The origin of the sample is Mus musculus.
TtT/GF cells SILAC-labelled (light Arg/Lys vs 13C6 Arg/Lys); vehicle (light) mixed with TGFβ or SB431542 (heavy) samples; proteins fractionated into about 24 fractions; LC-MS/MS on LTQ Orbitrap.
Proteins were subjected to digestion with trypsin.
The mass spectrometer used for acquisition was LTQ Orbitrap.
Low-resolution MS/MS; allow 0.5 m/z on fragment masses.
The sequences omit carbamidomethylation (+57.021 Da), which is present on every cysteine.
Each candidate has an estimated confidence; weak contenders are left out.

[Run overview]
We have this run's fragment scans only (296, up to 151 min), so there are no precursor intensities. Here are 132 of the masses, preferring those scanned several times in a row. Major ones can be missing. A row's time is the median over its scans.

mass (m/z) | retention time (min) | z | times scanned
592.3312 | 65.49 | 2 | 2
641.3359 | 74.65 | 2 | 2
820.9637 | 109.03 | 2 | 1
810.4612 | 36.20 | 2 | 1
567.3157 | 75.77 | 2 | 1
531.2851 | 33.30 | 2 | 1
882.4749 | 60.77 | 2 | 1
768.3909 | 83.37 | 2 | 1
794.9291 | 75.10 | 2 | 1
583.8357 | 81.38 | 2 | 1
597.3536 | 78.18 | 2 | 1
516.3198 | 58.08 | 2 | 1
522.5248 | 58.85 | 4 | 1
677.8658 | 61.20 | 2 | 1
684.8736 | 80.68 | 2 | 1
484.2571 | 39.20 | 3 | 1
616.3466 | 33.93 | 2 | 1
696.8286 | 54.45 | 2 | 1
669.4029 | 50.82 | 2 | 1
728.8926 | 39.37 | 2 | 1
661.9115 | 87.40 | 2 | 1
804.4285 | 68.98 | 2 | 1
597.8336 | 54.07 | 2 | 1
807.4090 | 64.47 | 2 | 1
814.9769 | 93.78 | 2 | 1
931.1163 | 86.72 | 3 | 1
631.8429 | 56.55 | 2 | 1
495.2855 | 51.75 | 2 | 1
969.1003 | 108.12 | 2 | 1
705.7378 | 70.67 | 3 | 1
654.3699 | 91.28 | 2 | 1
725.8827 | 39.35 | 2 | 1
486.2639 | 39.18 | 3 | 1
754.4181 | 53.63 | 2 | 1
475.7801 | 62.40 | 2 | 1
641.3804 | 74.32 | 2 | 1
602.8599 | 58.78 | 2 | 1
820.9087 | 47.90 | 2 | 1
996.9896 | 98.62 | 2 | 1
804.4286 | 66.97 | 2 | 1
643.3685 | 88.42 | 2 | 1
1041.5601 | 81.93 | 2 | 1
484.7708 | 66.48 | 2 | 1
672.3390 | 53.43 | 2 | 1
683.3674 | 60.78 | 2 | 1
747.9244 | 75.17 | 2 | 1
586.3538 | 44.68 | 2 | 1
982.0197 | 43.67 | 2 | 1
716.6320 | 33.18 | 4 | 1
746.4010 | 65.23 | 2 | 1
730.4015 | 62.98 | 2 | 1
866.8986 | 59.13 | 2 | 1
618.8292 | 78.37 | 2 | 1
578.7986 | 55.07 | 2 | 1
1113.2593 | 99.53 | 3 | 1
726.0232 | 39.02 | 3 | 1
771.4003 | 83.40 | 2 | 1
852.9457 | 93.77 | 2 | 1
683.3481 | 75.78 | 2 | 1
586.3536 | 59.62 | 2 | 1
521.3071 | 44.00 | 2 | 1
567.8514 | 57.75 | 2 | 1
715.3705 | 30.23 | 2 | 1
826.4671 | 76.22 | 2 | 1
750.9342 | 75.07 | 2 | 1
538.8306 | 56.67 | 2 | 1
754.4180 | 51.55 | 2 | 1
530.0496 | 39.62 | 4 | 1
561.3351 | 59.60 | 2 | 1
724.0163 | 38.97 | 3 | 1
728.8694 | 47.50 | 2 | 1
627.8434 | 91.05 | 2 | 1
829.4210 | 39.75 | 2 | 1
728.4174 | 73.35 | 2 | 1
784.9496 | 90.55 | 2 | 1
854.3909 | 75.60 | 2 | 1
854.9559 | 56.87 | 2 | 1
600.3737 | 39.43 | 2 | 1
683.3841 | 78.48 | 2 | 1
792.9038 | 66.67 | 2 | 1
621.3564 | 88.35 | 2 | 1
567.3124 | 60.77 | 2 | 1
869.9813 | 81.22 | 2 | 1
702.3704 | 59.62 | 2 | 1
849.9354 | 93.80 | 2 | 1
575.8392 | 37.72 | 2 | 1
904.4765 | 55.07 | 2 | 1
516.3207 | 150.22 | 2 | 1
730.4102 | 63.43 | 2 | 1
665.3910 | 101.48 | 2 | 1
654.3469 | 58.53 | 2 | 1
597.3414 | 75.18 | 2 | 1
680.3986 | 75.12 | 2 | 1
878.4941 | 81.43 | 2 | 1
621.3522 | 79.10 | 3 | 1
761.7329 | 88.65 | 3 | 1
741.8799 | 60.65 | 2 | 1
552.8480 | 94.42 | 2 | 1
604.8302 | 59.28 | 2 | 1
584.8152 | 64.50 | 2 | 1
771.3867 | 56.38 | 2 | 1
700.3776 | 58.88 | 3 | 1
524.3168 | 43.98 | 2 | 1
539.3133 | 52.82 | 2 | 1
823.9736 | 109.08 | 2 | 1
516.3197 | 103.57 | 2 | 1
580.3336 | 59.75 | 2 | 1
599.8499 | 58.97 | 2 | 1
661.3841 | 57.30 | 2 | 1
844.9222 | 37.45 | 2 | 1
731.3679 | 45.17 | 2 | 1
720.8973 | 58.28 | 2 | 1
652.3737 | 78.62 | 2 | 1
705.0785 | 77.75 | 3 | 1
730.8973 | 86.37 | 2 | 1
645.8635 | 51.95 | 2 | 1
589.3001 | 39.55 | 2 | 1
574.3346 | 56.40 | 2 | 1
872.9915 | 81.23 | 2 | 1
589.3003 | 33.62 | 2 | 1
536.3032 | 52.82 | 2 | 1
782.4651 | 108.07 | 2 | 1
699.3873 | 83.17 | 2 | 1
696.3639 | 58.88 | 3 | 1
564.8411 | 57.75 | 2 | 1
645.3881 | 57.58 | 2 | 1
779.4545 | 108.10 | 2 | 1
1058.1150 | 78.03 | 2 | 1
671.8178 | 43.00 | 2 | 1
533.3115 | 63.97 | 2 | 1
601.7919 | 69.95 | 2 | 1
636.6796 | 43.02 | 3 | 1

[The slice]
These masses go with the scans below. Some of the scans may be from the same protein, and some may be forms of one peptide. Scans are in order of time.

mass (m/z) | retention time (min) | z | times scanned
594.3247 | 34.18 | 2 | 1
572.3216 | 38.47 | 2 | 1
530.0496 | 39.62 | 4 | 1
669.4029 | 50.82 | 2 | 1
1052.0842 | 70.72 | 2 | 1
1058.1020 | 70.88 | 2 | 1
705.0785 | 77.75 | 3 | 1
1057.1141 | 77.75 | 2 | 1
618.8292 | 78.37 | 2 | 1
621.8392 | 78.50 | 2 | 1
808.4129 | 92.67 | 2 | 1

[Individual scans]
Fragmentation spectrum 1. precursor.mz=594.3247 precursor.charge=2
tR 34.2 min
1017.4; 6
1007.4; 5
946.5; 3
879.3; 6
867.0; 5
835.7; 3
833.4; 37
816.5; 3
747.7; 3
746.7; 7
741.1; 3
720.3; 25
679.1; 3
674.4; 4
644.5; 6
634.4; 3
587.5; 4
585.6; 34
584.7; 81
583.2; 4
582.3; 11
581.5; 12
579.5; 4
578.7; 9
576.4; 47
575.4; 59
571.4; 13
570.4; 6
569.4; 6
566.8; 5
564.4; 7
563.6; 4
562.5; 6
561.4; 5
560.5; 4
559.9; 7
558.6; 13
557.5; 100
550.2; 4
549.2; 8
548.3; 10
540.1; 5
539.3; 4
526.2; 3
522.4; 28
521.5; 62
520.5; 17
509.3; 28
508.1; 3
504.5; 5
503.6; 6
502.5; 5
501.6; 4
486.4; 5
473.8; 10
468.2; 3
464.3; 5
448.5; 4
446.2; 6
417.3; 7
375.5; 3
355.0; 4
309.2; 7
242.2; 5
Fragment assignments:
- b3, 242.2
- y2, 309.2
- y3, 446.2
- b5, 468.2
- y7++, 473.8
- y8++, 509.3
- y5, 720.3
- y6, 833.4
- b8, 879.3
- y7, 946.5
- b9, 1007.4
- y8, 1017.4
Call: AVAILCNHQR[+6.0201] [firm, 99%]
From: DNA topoisomerase 1 (Top1, Q04750)

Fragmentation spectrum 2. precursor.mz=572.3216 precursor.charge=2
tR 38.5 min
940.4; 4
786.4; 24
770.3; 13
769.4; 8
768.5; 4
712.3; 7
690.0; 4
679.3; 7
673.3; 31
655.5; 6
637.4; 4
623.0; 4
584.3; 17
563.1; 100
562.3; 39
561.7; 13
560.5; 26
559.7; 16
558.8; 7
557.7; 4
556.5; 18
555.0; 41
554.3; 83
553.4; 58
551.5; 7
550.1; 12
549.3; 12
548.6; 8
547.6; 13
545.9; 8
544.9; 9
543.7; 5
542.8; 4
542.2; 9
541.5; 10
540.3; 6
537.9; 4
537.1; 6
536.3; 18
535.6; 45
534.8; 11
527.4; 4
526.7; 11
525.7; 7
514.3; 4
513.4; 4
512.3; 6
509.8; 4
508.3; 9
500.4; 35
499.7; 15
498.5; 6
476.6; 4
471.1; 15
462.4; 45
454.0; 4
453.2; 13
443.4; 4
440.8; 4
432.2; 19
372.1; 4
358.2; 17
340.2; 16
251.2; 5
Fragment assignments:
- b3-H2O, 340.2
- b3, 358.2
- y4, 432.2
- b4-H2O, 453.2
- b4-H2O isotope, 454.0
- y8++, 462.4
- b4, 471.1
- y5, 560.5
- y5 isotope, 561.7
- precursor-H2O++, 563.1
- b5, 584.3
- y6, 673.3
- b6, 712.3
- y7-H2O, 768.5
- y7-NH3, 769.4
- y7, 786.4
- b8, 940.4
Call: GYHLLKPMGK [good, 90%]

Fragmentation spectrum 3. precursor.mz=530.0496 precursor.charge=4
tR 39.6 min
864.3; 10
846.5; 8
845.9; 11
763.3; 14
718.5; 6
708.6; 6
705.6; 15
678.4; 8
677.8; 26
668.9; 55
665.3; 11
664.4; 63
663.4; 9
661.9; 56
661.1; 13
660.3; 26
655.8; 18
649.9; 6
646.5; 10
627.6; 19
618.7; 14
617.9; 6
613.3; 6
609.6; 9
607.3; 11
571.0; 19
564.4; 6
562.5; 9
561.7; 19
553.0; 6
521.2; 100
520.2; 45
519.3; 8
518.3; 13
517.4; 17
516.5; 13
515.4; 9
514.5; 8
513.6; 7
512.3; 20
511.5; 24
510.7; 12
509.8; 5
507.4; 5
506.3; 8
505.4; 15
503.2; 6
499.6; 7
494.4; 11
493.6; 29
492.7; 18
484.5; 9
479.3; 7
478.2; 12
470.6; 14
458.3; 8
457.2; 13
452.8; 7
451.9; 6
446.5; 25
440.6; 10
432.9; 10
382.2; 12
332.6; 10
Fragment assignments:
- y4, 478.2
- b10++, 520.2
- b11++, 571.0
- y5, 607.3
- b12++, 627.6
- y19+++, 661.9
- y6, 664.4
- y6 isotope, 665.3
- b13-H2O++, 668.9
- y13++, 705.6
- b7, 708.6
- y7, 763.3
- y16++, 845.9
- y8, 864.3
Call: K[+6.0201]GTK[+6.0201]PPSPYATITVGETSHK[+6.0201] [firm, 99%]
From: Extended synaptotagmin-1 (Esyt1, Q3U7R1)

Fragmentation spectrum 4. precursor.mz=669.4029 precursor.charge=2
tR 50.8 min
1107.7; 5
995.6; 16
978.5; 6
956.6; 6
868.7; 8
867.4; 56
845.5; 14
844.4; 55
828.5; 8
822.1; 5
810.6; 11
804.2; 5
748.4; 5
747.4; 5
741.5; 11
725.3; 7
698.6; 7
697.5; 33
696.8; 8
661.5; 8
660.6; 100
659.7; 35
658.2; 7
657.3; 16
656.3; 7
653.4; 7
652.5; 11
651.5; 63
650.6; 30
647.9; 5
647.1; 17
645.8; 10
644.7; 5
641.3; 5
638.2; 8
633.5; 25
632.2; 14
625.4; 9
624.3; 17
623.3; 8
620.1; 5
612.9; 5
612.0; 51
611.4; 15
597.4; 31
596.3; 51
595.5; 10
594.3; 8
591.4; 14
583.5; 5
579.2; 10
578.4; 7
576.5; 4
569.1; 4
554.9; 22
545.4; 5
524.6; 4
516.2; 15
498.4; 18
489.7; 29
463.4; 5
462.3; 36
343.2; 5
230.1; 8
Fragment assignments:
- b5, 591.4
- y11++, 620.1
- y8, 844.4
- y8 isotope, 845.5
- y10, 1107.7
Call: VMEK[+6.0201]PSPLLVGR[+6.0201] [firm, 99%]
From: Ras GTPase-activating protein-binding protein 1 (G3bp1, P97855) (or a close relative)

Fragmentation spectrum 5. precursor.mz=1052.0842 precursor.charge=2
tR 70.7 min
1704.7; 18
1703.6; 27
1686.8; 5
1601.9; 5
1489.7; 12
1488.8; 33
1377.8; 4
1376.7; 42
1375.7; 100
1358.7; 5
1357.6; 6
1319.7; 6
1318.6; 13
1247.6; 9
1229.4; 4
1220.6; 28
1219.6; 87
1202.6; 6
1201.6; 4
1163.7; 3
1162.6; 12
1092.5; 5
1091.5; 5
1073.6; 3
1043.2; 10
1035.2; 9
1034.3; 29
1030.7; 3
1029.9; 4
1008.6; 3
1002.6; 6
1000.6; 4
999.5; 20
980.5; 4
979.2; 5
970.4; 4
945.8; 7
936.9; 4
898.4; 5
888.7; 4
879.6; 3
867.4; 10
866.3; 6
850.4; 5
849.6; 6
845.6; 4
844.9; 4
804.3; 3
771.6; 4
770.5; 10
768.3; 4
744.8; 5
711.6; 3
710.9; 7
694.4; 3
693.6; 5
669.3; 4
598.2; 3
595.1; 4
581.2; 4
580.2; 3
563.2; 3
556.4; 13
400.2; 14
Fragment assignments:
- y4, 400.2
- y5, 556.4
- b6-NH3, 598.2
- y6, 669.3
- y14++, 744.8
- b8-NH3, 768.3
- y7, 770.5
- y7 isotope, 771.6
- y16++, 844.9
- b9-H2O, 866.3
- b9-NH3, 867.4
- y8, 898.4
- y9, 999.5
- y9 isotope, 1000.6
- y19++, 1002.6
- precursor-H2O++, 1043.2
- y10, 1162.6
- y10 isotope, 1163.7
- y11-H2O, 1201.6
- y11-NH3, 1202.6
- y11, 1219.6
- y11 isotope, 1220.6
- y12, 1318.6
- y12 isotope, 1319.7
- y13, 1375.7
- y13 isotope, 1376.7
- y14, 1488.8
- y14 isotope, 1489.7
- y15, 1601.9
- b16-NH3, 1686.8
- b16, 1703.6
- b16 isotope, 1704.7
Call: VNNSSLIGVGYTQTLRPGVK [firm, 99%]
From: Non-selective voltage-gated ion channel VDAC2 (Vdac2, Q60930)

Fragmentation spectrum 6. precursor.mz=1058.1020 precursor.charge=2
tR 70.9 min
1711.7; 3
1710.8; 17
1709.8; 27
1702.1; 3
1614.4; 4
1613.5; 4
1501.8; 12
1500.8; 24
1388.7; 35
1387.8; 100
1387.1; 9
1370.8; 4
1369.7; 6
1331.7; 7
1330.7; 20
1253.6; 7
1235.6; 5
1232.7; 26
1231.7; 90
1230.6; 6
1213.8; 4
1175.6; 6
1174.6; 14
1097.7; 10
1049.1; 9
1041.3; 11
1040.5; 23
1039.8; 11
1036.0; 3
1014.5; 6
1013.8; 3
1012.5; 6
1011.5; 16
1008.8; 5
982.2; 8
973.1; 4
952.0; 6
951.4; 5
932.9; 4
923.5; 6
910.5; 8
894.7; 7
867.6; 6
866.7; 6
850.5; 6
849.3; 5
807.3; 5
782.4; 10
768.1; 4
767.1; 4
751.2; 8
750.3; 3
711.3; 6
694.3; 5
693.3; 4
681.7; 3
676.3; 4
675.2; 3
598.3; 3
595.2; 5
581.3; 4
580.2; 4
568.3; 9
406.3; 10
Compared with scan 5, the neutral mass is about 12.04 Da heavier. Shifted by that mass: that scan's y5 to 568.3, y7 to 782.4, y8 to 910.5, y9 to 1011.5, y10 to 1174.6.
Fragment assignments:
- y4, 406.3
- y5, 568.3
- b6-NH3, 598.3
- y13++, 694.3
- b7-NH3, 711.3
- y14++, 751.2
- y7, 782.4
- y17++, 894.7
- y8, 910.5
- b10-H2O, 923.5
- y19++, 1008.8
- y9, 1011.5
- y9 isotope, 1012.5
- precursor-H2O++, 1049.1
- y10, 1174.6
- y10 isotope, 1175.6
- y11-H2O, 1213.8
- y11, 1231.7
- y11 isotope, 1232.7
- y12, 1330.7
- y12 isotope, 1331.7
- y13-H2O, 1369.7
- y13, 1387.8
- y13 isotope, 1388.7
- y14, 1500.8
- y14 isotope, 1501.8
- b16, 1709.8
- b16 isotope, 1710.8
Call: VNNSSLIGVGYTQTLR[+6.0201]PGVK[+6.0201] [firm, 99%]
From: Non-selective voltage-gated ion channel VDAC2 (Vdac2, Q60930)

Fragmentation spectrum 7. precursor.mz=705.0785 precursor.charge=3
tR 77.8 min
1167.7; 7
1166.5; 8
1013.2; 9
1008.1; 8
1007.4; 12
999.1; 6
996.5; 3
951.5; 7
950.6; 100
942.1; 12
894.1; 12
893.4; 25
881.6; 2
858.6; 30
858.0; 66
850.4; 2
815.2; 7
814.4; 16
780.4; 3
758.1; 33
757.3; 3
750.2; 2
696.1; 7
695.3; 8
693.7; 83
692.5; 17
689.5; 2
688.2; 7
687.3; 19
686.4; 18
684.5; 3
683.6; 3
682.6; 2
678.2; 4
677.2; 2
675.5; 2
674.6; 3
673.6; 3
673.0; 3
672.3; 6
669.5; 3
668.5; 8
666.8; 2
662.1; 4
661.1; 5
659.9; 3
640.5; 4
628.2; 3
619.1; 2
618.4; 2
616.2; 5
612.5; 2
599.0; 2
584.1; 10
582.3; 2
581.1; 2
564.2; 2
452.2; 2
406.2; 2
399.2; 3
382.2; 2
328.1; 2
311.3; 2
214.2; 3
Fragment assignments:
- b2, 214.2
- b3, 328.1
- b4-NH3, 382.2
- b4, 399.2
- y4, 406.2
- b6-NH3, 582.3
- y12++, 673.0
- y13-H2O++, 692.5
- y14++, 758.1
- y15++, 814.4
- y16++, 858.0
- y18++, 950.6
- y19++, 1007.4
Call: VNNASLIGLGYTQTLR[+6.0201]PGVK[+6.0201] [good, 90%]
From: Non-selective voltage-gated ion channel VDAC3 (Vdac3, Q60931)

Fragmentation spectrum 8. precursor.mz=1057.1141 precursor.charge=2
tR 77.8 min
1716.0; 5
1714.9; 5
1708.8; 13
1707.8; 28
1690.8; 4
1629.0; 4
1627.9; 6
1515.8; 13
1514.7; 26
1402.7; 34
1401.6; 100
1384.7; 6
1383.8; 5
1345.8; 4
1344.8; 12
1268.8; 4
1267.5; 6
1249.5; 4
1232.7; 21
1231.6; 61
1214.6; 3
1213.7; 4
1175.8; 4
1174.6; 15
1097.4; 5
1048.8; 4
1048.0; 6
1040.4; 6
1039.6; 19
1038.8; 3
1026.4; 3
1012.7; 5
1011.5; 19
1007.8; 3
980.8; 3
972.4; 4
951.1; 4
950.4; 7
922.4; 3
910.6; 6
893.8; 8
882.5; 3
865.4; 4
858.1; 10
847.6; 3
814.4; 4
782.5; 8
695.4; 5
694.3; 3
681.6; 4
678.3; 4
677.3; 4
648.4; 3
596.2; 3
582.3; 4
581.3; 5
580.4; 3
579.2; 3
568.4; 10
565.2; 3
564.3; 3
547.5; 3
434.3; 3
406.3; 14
The same neutral mass as scan 7, in a different charge state and at about the same time. Shared peaks include scan 7's y4, y15++, y16++ and y18++.
Fragment assignments:
- y4, 406.3
- y5, 568.4
- b6-H2O, 581.3
- y6, 681.6
- b7-H2O, 694.3
- b7-NH3, 695.4
- y7, 782.5
- y15++, 814.4
- y16++, 858.1
- b9-NH3, 865.4
- b9, 882.5
- y8, 910.6
- b10-NH3, 922.4
- y18++, 950.4
- y9, 1011.5
- precursor-H2O++, 1048.0
- y10, 1174.6
- y10 isotope, 1175.8
- y11-H2O, 1213.7
- y11, 1231.6
- y11 isotope, 1232.7
- y12, 1344.8
- y12 isotope, 1345.8
- y13-H2O, 1383.8
- y13-NH3, 1384.7
- y13, 1401.6
- y13 isotope, 1402.7
- y14, 1514.7
- y14 isotope, 1515.8
- y15, 1627.9
- y15 isotope, 1629.0
- b16-NH3, 1690.8
- b16, 1707.8
- b16 isotope, 1708.8
- y16, 1714.9
- y16 isotope, 1716.0
Call: VNNASLIGLGYTQTLR[+6.0201]PGVK[+6.0201] [firm, 99%]
From: Non-selective voltage-gated ion channel VDAC3 (Vdac3, Q60931)

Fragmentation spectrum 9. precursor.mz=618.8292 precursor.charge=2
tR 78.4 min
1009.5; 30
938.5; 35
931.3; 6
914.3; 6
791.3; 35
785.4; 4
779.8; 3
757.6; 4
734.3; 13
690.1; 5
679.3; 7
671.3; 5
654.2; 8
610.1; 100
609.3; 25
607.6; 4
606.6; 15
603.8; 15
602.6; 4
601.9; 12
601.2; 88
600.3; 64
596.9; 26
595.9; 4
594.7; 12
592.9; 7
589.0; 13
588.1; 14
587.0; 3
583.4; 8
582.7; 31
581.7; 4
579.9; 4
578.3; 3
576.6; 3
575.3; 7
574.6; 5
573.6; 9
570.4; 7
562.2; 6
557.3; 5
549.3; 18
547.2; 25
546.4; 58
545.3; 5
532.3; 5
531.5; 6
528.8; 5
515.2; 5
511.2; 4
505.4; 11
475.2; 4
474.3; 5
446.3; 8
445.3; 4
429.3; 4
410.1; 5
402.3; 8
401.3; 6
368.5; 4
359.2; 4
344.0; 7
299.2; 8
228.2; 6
Fragment assignments:
- b2, 228.2
- b3, 299.2
- y3, 402.3
- b4-NH3, 429.3
- b4, 446.3
- y9++, 505.4
- y4-NH3, 532.3
- y4, 549.3
- b6-NH3, 600.3
- precursor-H2O++, 610.1
- b7-NH3, 671.3
- y6, 734.3
- y7, 791.3
- y8, 938.5
- y9, 1009.5
Call: LNAFGNAFLNR [firm, 99%]
From: EH domain-containing protein 1 (Ehd1, Q9WVK4) (or a close relative)

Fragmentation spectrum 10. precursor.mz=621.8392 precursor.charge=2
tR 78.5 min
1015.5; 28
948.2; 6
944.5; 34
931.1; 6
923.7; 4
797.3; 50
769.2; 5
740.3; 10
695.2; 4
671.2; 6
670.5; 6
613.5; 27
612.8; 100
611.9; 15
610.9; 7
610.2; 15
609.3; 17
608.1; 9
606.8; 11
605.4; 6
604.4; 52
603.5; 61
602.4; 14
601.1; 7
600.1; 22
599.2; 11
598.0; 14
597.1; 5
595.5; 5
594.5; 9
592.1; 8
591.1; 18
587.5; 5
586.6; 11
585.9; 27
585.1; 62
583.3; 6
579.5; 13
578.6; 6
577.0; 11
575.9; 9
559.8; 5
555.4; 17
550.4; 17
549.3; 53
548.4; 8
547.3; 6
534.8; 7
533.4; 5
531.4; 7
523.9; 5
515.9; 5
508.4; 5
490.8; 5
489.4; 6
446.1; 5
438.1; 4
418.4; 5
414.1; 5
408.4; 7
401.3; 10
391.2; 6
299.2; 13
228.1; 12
Against scan 9, the neutral mass is about 6.02 Da heavier. Shared peaks include that scan's b2, b3 and b4. Shifted by that mass: that scan's y3 to 408.4, y4 to 555.4, y6 to 740.3, y7 to 797.3, y8 to 944.5.
Fragment assignments:
- b2, 228.1
- b3, 299.2
- y3-NH3, 391.2
- y3, 408.4
- b4, 446.1
- y9++, 508.4
- y4, 555.4
- y5-NH3, 609.3
- precursor-H2O++, 612.8
- y6, 740.3
- y7, 797.3
- y8, 944.5
- y9, 1015.5
Call: LNAFGNAFLNR[+6.0201] [firm, 99%]
From: EH domain-containing protein 1 (Ehd1, Q9WVK4) (or a close relative)

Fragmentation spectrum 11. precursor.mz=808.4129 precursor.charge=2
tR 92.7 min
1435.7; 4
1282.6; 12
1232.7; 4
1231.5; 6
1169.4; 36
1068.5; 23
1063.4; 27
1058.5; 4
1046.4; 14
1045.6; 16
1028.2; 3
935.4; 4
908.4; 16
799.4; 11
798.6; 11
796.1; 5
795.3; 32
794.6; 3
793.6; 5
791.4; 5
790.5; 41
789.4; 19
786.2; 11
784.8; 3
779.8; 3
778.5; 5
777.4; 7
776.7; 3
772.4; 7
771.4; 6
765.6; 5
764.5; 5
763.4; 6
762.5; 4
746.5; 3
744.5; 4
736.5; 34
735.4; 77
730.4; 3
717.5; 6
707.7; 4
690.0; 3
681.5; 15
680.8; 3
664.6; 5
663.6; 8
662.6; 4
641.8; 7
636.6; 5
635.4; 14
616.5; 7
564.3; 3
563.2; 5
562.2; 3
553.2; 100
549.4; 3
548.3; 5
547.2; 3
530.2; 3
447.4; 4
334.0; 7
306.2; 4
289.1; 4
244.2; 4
Fragment assignments:
- b2, 334.0
- b4-H2O, 530.2
- b4, 548.3
- y4, 553.2
- y10++, 641.8
- y6, 795.3
- precursor-H2O++, 799.4
- y7, 908.4
- b7, 935.4
- b8, 1063.4
- y8, 1068.5
- y9, 1169.4
- y10, 1282.6
- b11, 1435.7
Call: WFLTCINQPQFR[+6.0201] [firm, 99%]
From: Elongation factor 1-gamma (Eef1g, Q9D8N0)

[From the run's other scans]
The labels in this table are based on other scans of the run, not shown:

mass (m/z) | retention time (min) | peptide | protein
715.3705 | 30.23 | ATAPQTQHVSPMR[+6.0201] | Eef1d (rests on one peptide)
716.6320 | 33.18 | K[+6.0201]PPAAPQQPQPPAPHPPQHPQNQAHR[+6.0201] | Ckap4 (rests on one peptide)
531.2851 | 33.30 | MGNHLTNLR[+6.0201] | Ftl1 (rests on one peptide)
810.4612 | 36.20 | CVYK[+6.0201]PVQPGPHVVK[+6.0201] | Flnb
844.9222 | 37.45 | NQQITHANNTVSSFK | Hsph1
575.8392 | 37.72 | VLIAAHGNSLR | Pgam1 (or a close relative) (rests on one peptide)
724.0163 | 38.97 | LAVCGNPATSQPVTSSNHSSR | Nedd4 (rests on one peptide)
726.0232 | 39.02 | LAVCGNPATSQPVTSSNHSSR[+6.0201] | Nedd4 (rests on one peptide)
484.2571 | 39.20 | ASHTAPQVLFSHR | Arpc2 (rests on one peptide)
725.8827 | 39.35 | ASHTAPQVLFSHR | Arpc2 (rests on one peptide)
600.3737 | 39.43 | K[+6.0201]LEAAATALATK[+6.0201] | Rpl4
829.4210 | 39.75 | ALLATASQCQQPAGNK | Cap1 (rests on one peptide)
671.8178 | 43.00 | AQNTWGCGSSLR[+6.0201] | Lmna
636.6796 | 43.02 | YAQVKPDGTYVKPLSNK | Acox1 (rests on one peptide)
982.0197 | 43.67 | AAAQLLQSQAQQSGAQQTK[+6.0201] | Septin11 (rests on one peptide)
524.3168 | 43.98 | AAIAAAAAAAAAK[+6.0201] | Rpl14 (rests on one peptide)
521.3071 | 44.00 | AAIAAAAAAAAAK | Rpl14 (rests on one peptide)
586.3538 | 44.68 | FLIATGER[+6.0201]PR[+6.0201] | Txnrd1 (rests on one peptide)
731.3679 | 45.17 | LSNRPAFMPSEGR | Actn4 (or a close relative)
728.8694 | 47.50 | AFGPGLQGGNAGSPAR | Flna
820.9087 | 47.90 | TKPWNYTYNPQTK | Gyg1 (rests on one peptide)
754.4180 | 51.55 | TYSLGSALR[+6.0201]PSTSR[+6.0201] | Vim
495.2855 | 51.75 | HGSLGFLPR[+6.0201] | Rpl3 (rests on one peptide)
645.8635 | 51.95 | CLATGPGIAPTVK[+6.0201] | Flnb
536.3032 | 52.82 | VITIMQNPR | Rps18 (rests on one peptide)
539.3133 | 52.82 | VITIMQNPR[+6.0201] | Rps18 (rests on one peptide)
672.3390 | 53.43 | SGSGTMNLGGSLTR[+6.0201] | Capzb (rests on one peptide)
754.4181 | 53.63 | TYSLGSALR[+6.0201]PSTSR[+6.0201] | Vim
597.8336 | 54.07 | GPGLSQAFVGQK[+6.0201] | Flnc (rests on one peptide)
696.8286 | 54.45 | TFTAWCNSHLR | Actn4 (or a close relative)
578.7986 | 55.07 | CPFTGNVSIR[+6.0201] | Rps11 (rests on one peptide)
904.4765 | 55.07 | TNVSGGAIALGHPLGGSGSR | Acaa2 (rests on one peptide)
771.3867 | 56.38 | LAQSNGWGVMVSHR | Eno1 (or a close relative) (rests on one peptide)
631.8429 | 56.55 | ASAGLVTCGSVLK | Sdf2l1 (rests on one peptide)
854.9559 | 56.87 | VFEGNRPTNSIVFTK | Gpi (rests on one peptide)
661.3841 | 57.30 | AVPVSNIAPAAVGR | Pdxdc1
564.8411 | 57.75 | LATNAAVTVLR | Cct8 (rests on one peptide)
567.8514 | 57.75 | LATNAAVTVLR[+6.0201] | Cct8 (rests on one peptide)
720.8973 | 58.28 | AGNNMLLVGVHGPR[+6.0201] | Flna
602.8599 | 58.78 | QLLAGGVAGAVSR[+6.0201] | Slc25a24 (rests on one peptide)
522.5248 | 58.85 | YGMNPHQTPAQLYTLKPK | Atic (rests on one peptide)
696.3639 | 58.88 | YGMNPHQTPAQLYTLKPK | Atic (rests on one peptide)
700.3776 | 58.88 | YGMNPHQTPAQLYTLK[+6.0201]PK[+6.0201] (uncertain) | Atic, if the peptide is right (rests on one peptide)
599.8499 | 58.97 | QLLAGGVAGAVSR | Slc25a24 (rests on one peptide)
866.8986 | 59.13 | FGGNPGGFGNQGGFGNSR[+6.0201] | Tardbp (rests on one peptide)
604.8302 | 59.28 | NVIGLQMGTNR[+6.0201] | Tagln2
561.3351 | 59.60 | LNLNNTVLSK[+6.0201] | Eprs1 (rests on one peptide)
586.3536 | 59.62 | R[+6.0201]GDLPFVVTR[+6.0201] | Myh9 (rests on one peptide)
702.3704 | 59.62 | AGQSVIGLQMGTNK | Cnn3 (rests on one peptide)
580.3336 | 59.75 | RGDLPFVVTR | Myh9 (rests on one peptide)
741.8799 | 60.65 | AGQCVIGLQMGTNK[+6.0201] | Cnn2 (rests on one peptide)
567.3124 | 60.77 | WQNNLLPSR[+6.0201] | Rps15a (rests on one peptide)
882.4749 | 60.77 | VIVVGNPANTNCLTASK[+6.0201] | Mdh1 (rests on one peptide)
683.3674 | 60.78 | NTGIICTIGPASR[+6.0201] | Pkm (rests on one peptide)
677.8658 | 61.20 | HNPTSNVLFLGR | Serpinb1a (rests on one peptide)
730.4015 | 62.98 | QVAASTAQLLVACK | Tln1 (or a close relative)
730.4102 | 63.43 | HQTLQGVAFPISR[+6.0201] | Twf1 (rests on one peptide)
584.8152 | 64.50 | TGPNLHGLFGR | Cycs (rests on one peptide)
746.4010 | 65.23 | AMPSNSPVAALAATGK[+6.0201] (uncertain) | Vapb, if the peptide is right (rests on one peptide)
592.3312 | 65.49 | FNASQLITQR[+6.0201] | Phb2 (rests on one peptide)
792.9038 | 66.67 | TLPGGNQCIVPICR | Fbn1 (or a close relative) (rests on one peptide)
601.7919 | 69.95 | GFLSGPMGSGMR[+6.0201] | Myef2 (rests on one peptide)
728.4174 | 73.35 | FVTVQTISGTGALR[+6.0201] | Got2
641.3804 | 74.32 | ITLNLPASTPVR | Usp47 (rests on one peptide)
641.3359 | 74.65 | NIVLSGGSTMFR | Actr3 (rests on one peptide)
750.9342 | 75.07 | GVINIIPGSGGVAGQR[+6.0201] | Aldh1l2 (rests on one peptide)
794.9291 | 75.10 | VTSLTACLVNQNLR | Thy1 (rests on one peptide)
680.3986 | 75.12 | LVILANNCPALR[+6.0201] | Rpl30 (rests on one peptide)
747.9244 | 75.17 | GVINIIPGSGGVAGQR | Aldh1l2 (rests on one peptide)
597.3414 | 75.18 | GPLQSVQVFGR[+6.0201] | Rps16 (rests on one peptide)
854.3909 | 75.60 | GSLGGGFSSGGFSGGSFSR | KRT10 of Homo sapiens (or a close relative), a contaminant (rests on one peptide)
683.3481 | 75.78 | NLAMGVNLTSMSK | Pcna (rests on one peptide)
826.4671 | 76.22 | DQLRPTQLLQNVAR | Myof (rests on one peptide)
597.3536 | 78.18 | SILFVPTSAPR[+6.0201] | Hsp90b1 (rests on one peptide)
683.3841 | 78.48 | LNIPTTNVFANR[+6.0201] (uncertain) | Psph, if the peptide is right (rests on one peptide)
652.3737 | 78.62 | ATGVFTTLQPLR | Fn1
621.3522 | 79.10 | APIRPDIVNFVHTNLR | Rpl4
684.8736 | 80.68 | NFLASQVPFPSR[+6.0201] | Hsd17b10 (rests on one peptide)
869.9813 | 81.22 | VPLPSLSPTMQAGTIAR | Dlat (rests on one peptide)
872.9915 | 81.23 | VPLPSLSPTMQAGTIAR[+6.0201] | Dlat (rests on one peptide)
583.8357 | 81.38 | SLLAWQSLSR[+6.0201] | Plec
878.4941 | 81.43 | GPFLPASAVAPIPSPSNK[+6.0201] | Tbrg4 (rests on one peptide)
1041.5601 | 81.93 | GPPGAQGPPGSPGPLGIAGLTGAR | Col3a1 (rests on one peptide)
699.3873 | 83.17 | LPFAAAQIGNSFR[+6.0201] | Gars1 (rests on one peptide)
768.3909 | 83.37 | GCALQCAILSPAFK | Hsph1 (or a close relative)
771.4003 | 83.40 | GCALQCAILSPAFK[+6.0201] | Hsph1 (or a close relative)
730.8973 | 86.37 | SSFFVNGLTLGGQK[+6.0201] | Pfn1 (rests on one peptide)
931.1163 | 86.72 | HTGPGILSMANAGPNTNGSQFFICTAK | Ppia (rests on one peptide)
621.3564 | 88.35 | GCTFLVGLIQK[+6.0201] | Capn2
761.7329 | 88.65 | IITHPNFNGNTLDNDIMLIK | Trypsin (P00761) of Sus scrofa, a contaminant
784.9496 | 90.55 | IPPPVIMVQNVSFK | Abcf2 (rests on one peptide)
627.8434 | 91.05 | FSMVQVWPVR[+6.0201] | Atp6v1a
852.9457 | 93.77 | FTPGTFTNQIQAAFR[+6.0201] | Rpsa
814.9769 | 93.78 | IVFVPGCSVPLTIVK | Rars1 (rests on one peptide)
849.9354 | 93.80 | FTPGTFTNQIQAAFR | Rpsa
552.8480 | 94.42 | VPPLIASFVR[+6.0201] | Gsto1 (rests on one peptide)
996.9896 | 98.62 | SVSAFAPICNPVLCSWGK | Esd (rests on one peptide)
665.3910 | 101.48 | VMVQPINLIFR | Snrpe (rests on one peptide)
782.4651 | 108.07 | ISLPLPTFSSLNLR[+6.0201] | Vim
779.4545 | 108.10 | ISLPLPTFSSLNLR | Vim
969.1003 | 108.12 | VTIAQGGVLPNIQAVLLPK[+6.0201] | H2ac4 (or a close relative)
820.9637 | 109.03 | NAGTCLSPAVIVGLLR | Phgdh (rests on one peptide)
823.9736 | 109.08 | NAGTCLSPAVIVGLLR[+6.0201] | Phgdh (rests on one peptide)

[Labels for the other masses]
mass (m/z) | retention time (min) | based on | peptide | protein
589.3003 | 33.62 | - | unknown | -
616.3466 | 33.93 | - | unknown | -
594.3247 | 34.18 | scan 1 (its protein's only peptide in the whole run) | AVAILCNHQR[+6.0201] | Top1 (rests on one peptide)
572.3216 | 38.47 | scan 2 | GYHLLKPMGK | -
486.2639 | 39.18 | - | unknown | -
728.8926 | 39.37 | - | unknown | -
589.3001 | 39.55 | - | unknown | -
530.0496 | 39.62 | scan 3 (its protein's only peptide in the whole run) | K[+6.0201]GTK[+6.0201]PPSPYATITVGETSHK[+6.0201] | Esyt1 (rests on one peptide)
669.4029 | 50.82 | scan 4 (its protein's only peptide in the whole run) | VMEK[+6.0201]PSPLLVGR[+6.0201] | G3bp1 (or a close relative) (rests on one peptide)
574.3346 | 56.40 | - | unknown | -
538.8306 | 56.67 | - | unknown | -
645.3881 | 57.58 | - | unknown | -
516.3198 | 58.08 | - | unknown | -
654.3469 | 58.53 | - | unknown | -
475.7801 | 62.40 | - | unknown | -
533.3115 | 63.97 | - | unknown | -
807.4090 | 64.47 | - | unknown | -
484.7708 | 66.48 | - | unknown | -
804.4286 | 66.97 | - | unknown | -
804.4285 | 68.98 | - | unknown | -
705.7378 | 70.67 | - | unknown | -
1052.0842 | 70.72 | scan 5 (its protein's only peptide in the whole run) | VNNSSLIGVGYTQTLRPGVK | Vdac2 (rests on one peptide)
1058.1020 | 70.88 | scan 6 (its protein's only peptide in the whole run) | VNNSSLIGVGYTQTLR[+6.0201]PGVK[+6.0201] | Vdac2 (rests on one peptide)
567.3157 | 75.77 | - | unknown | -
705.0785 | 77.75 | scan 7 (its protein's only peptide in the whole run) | VNNASLIGLGYTQTLR[+6.0201]PGVK[+6.0201] | Vdac3 (rests on one peptide)
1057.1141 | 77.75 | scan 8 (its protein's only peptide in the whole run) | VNNASLIGLGYTQTLR[+6.0201]PGVK[+6.0201] | Vdac3 (rests on one peptide)
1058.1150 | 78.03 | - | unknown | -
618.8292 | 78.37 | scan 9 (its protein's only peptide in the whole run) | LNAFGNAFLNR | Ehd1 (or a close relative) (rests on one peptide)
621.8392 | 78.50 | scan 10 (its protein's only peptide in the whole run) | LNAFGNAFLNR[+6.0201] | Ehd1 (or a close relative) (rests on one peptide)
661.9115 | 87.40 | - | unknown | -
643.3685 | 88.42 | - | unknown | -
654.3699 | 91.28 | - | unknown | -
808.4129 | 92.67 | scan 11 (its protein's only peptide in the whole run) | WFLTCINQPQFR[+6.0201] | Eef1g (rests on one peptide)
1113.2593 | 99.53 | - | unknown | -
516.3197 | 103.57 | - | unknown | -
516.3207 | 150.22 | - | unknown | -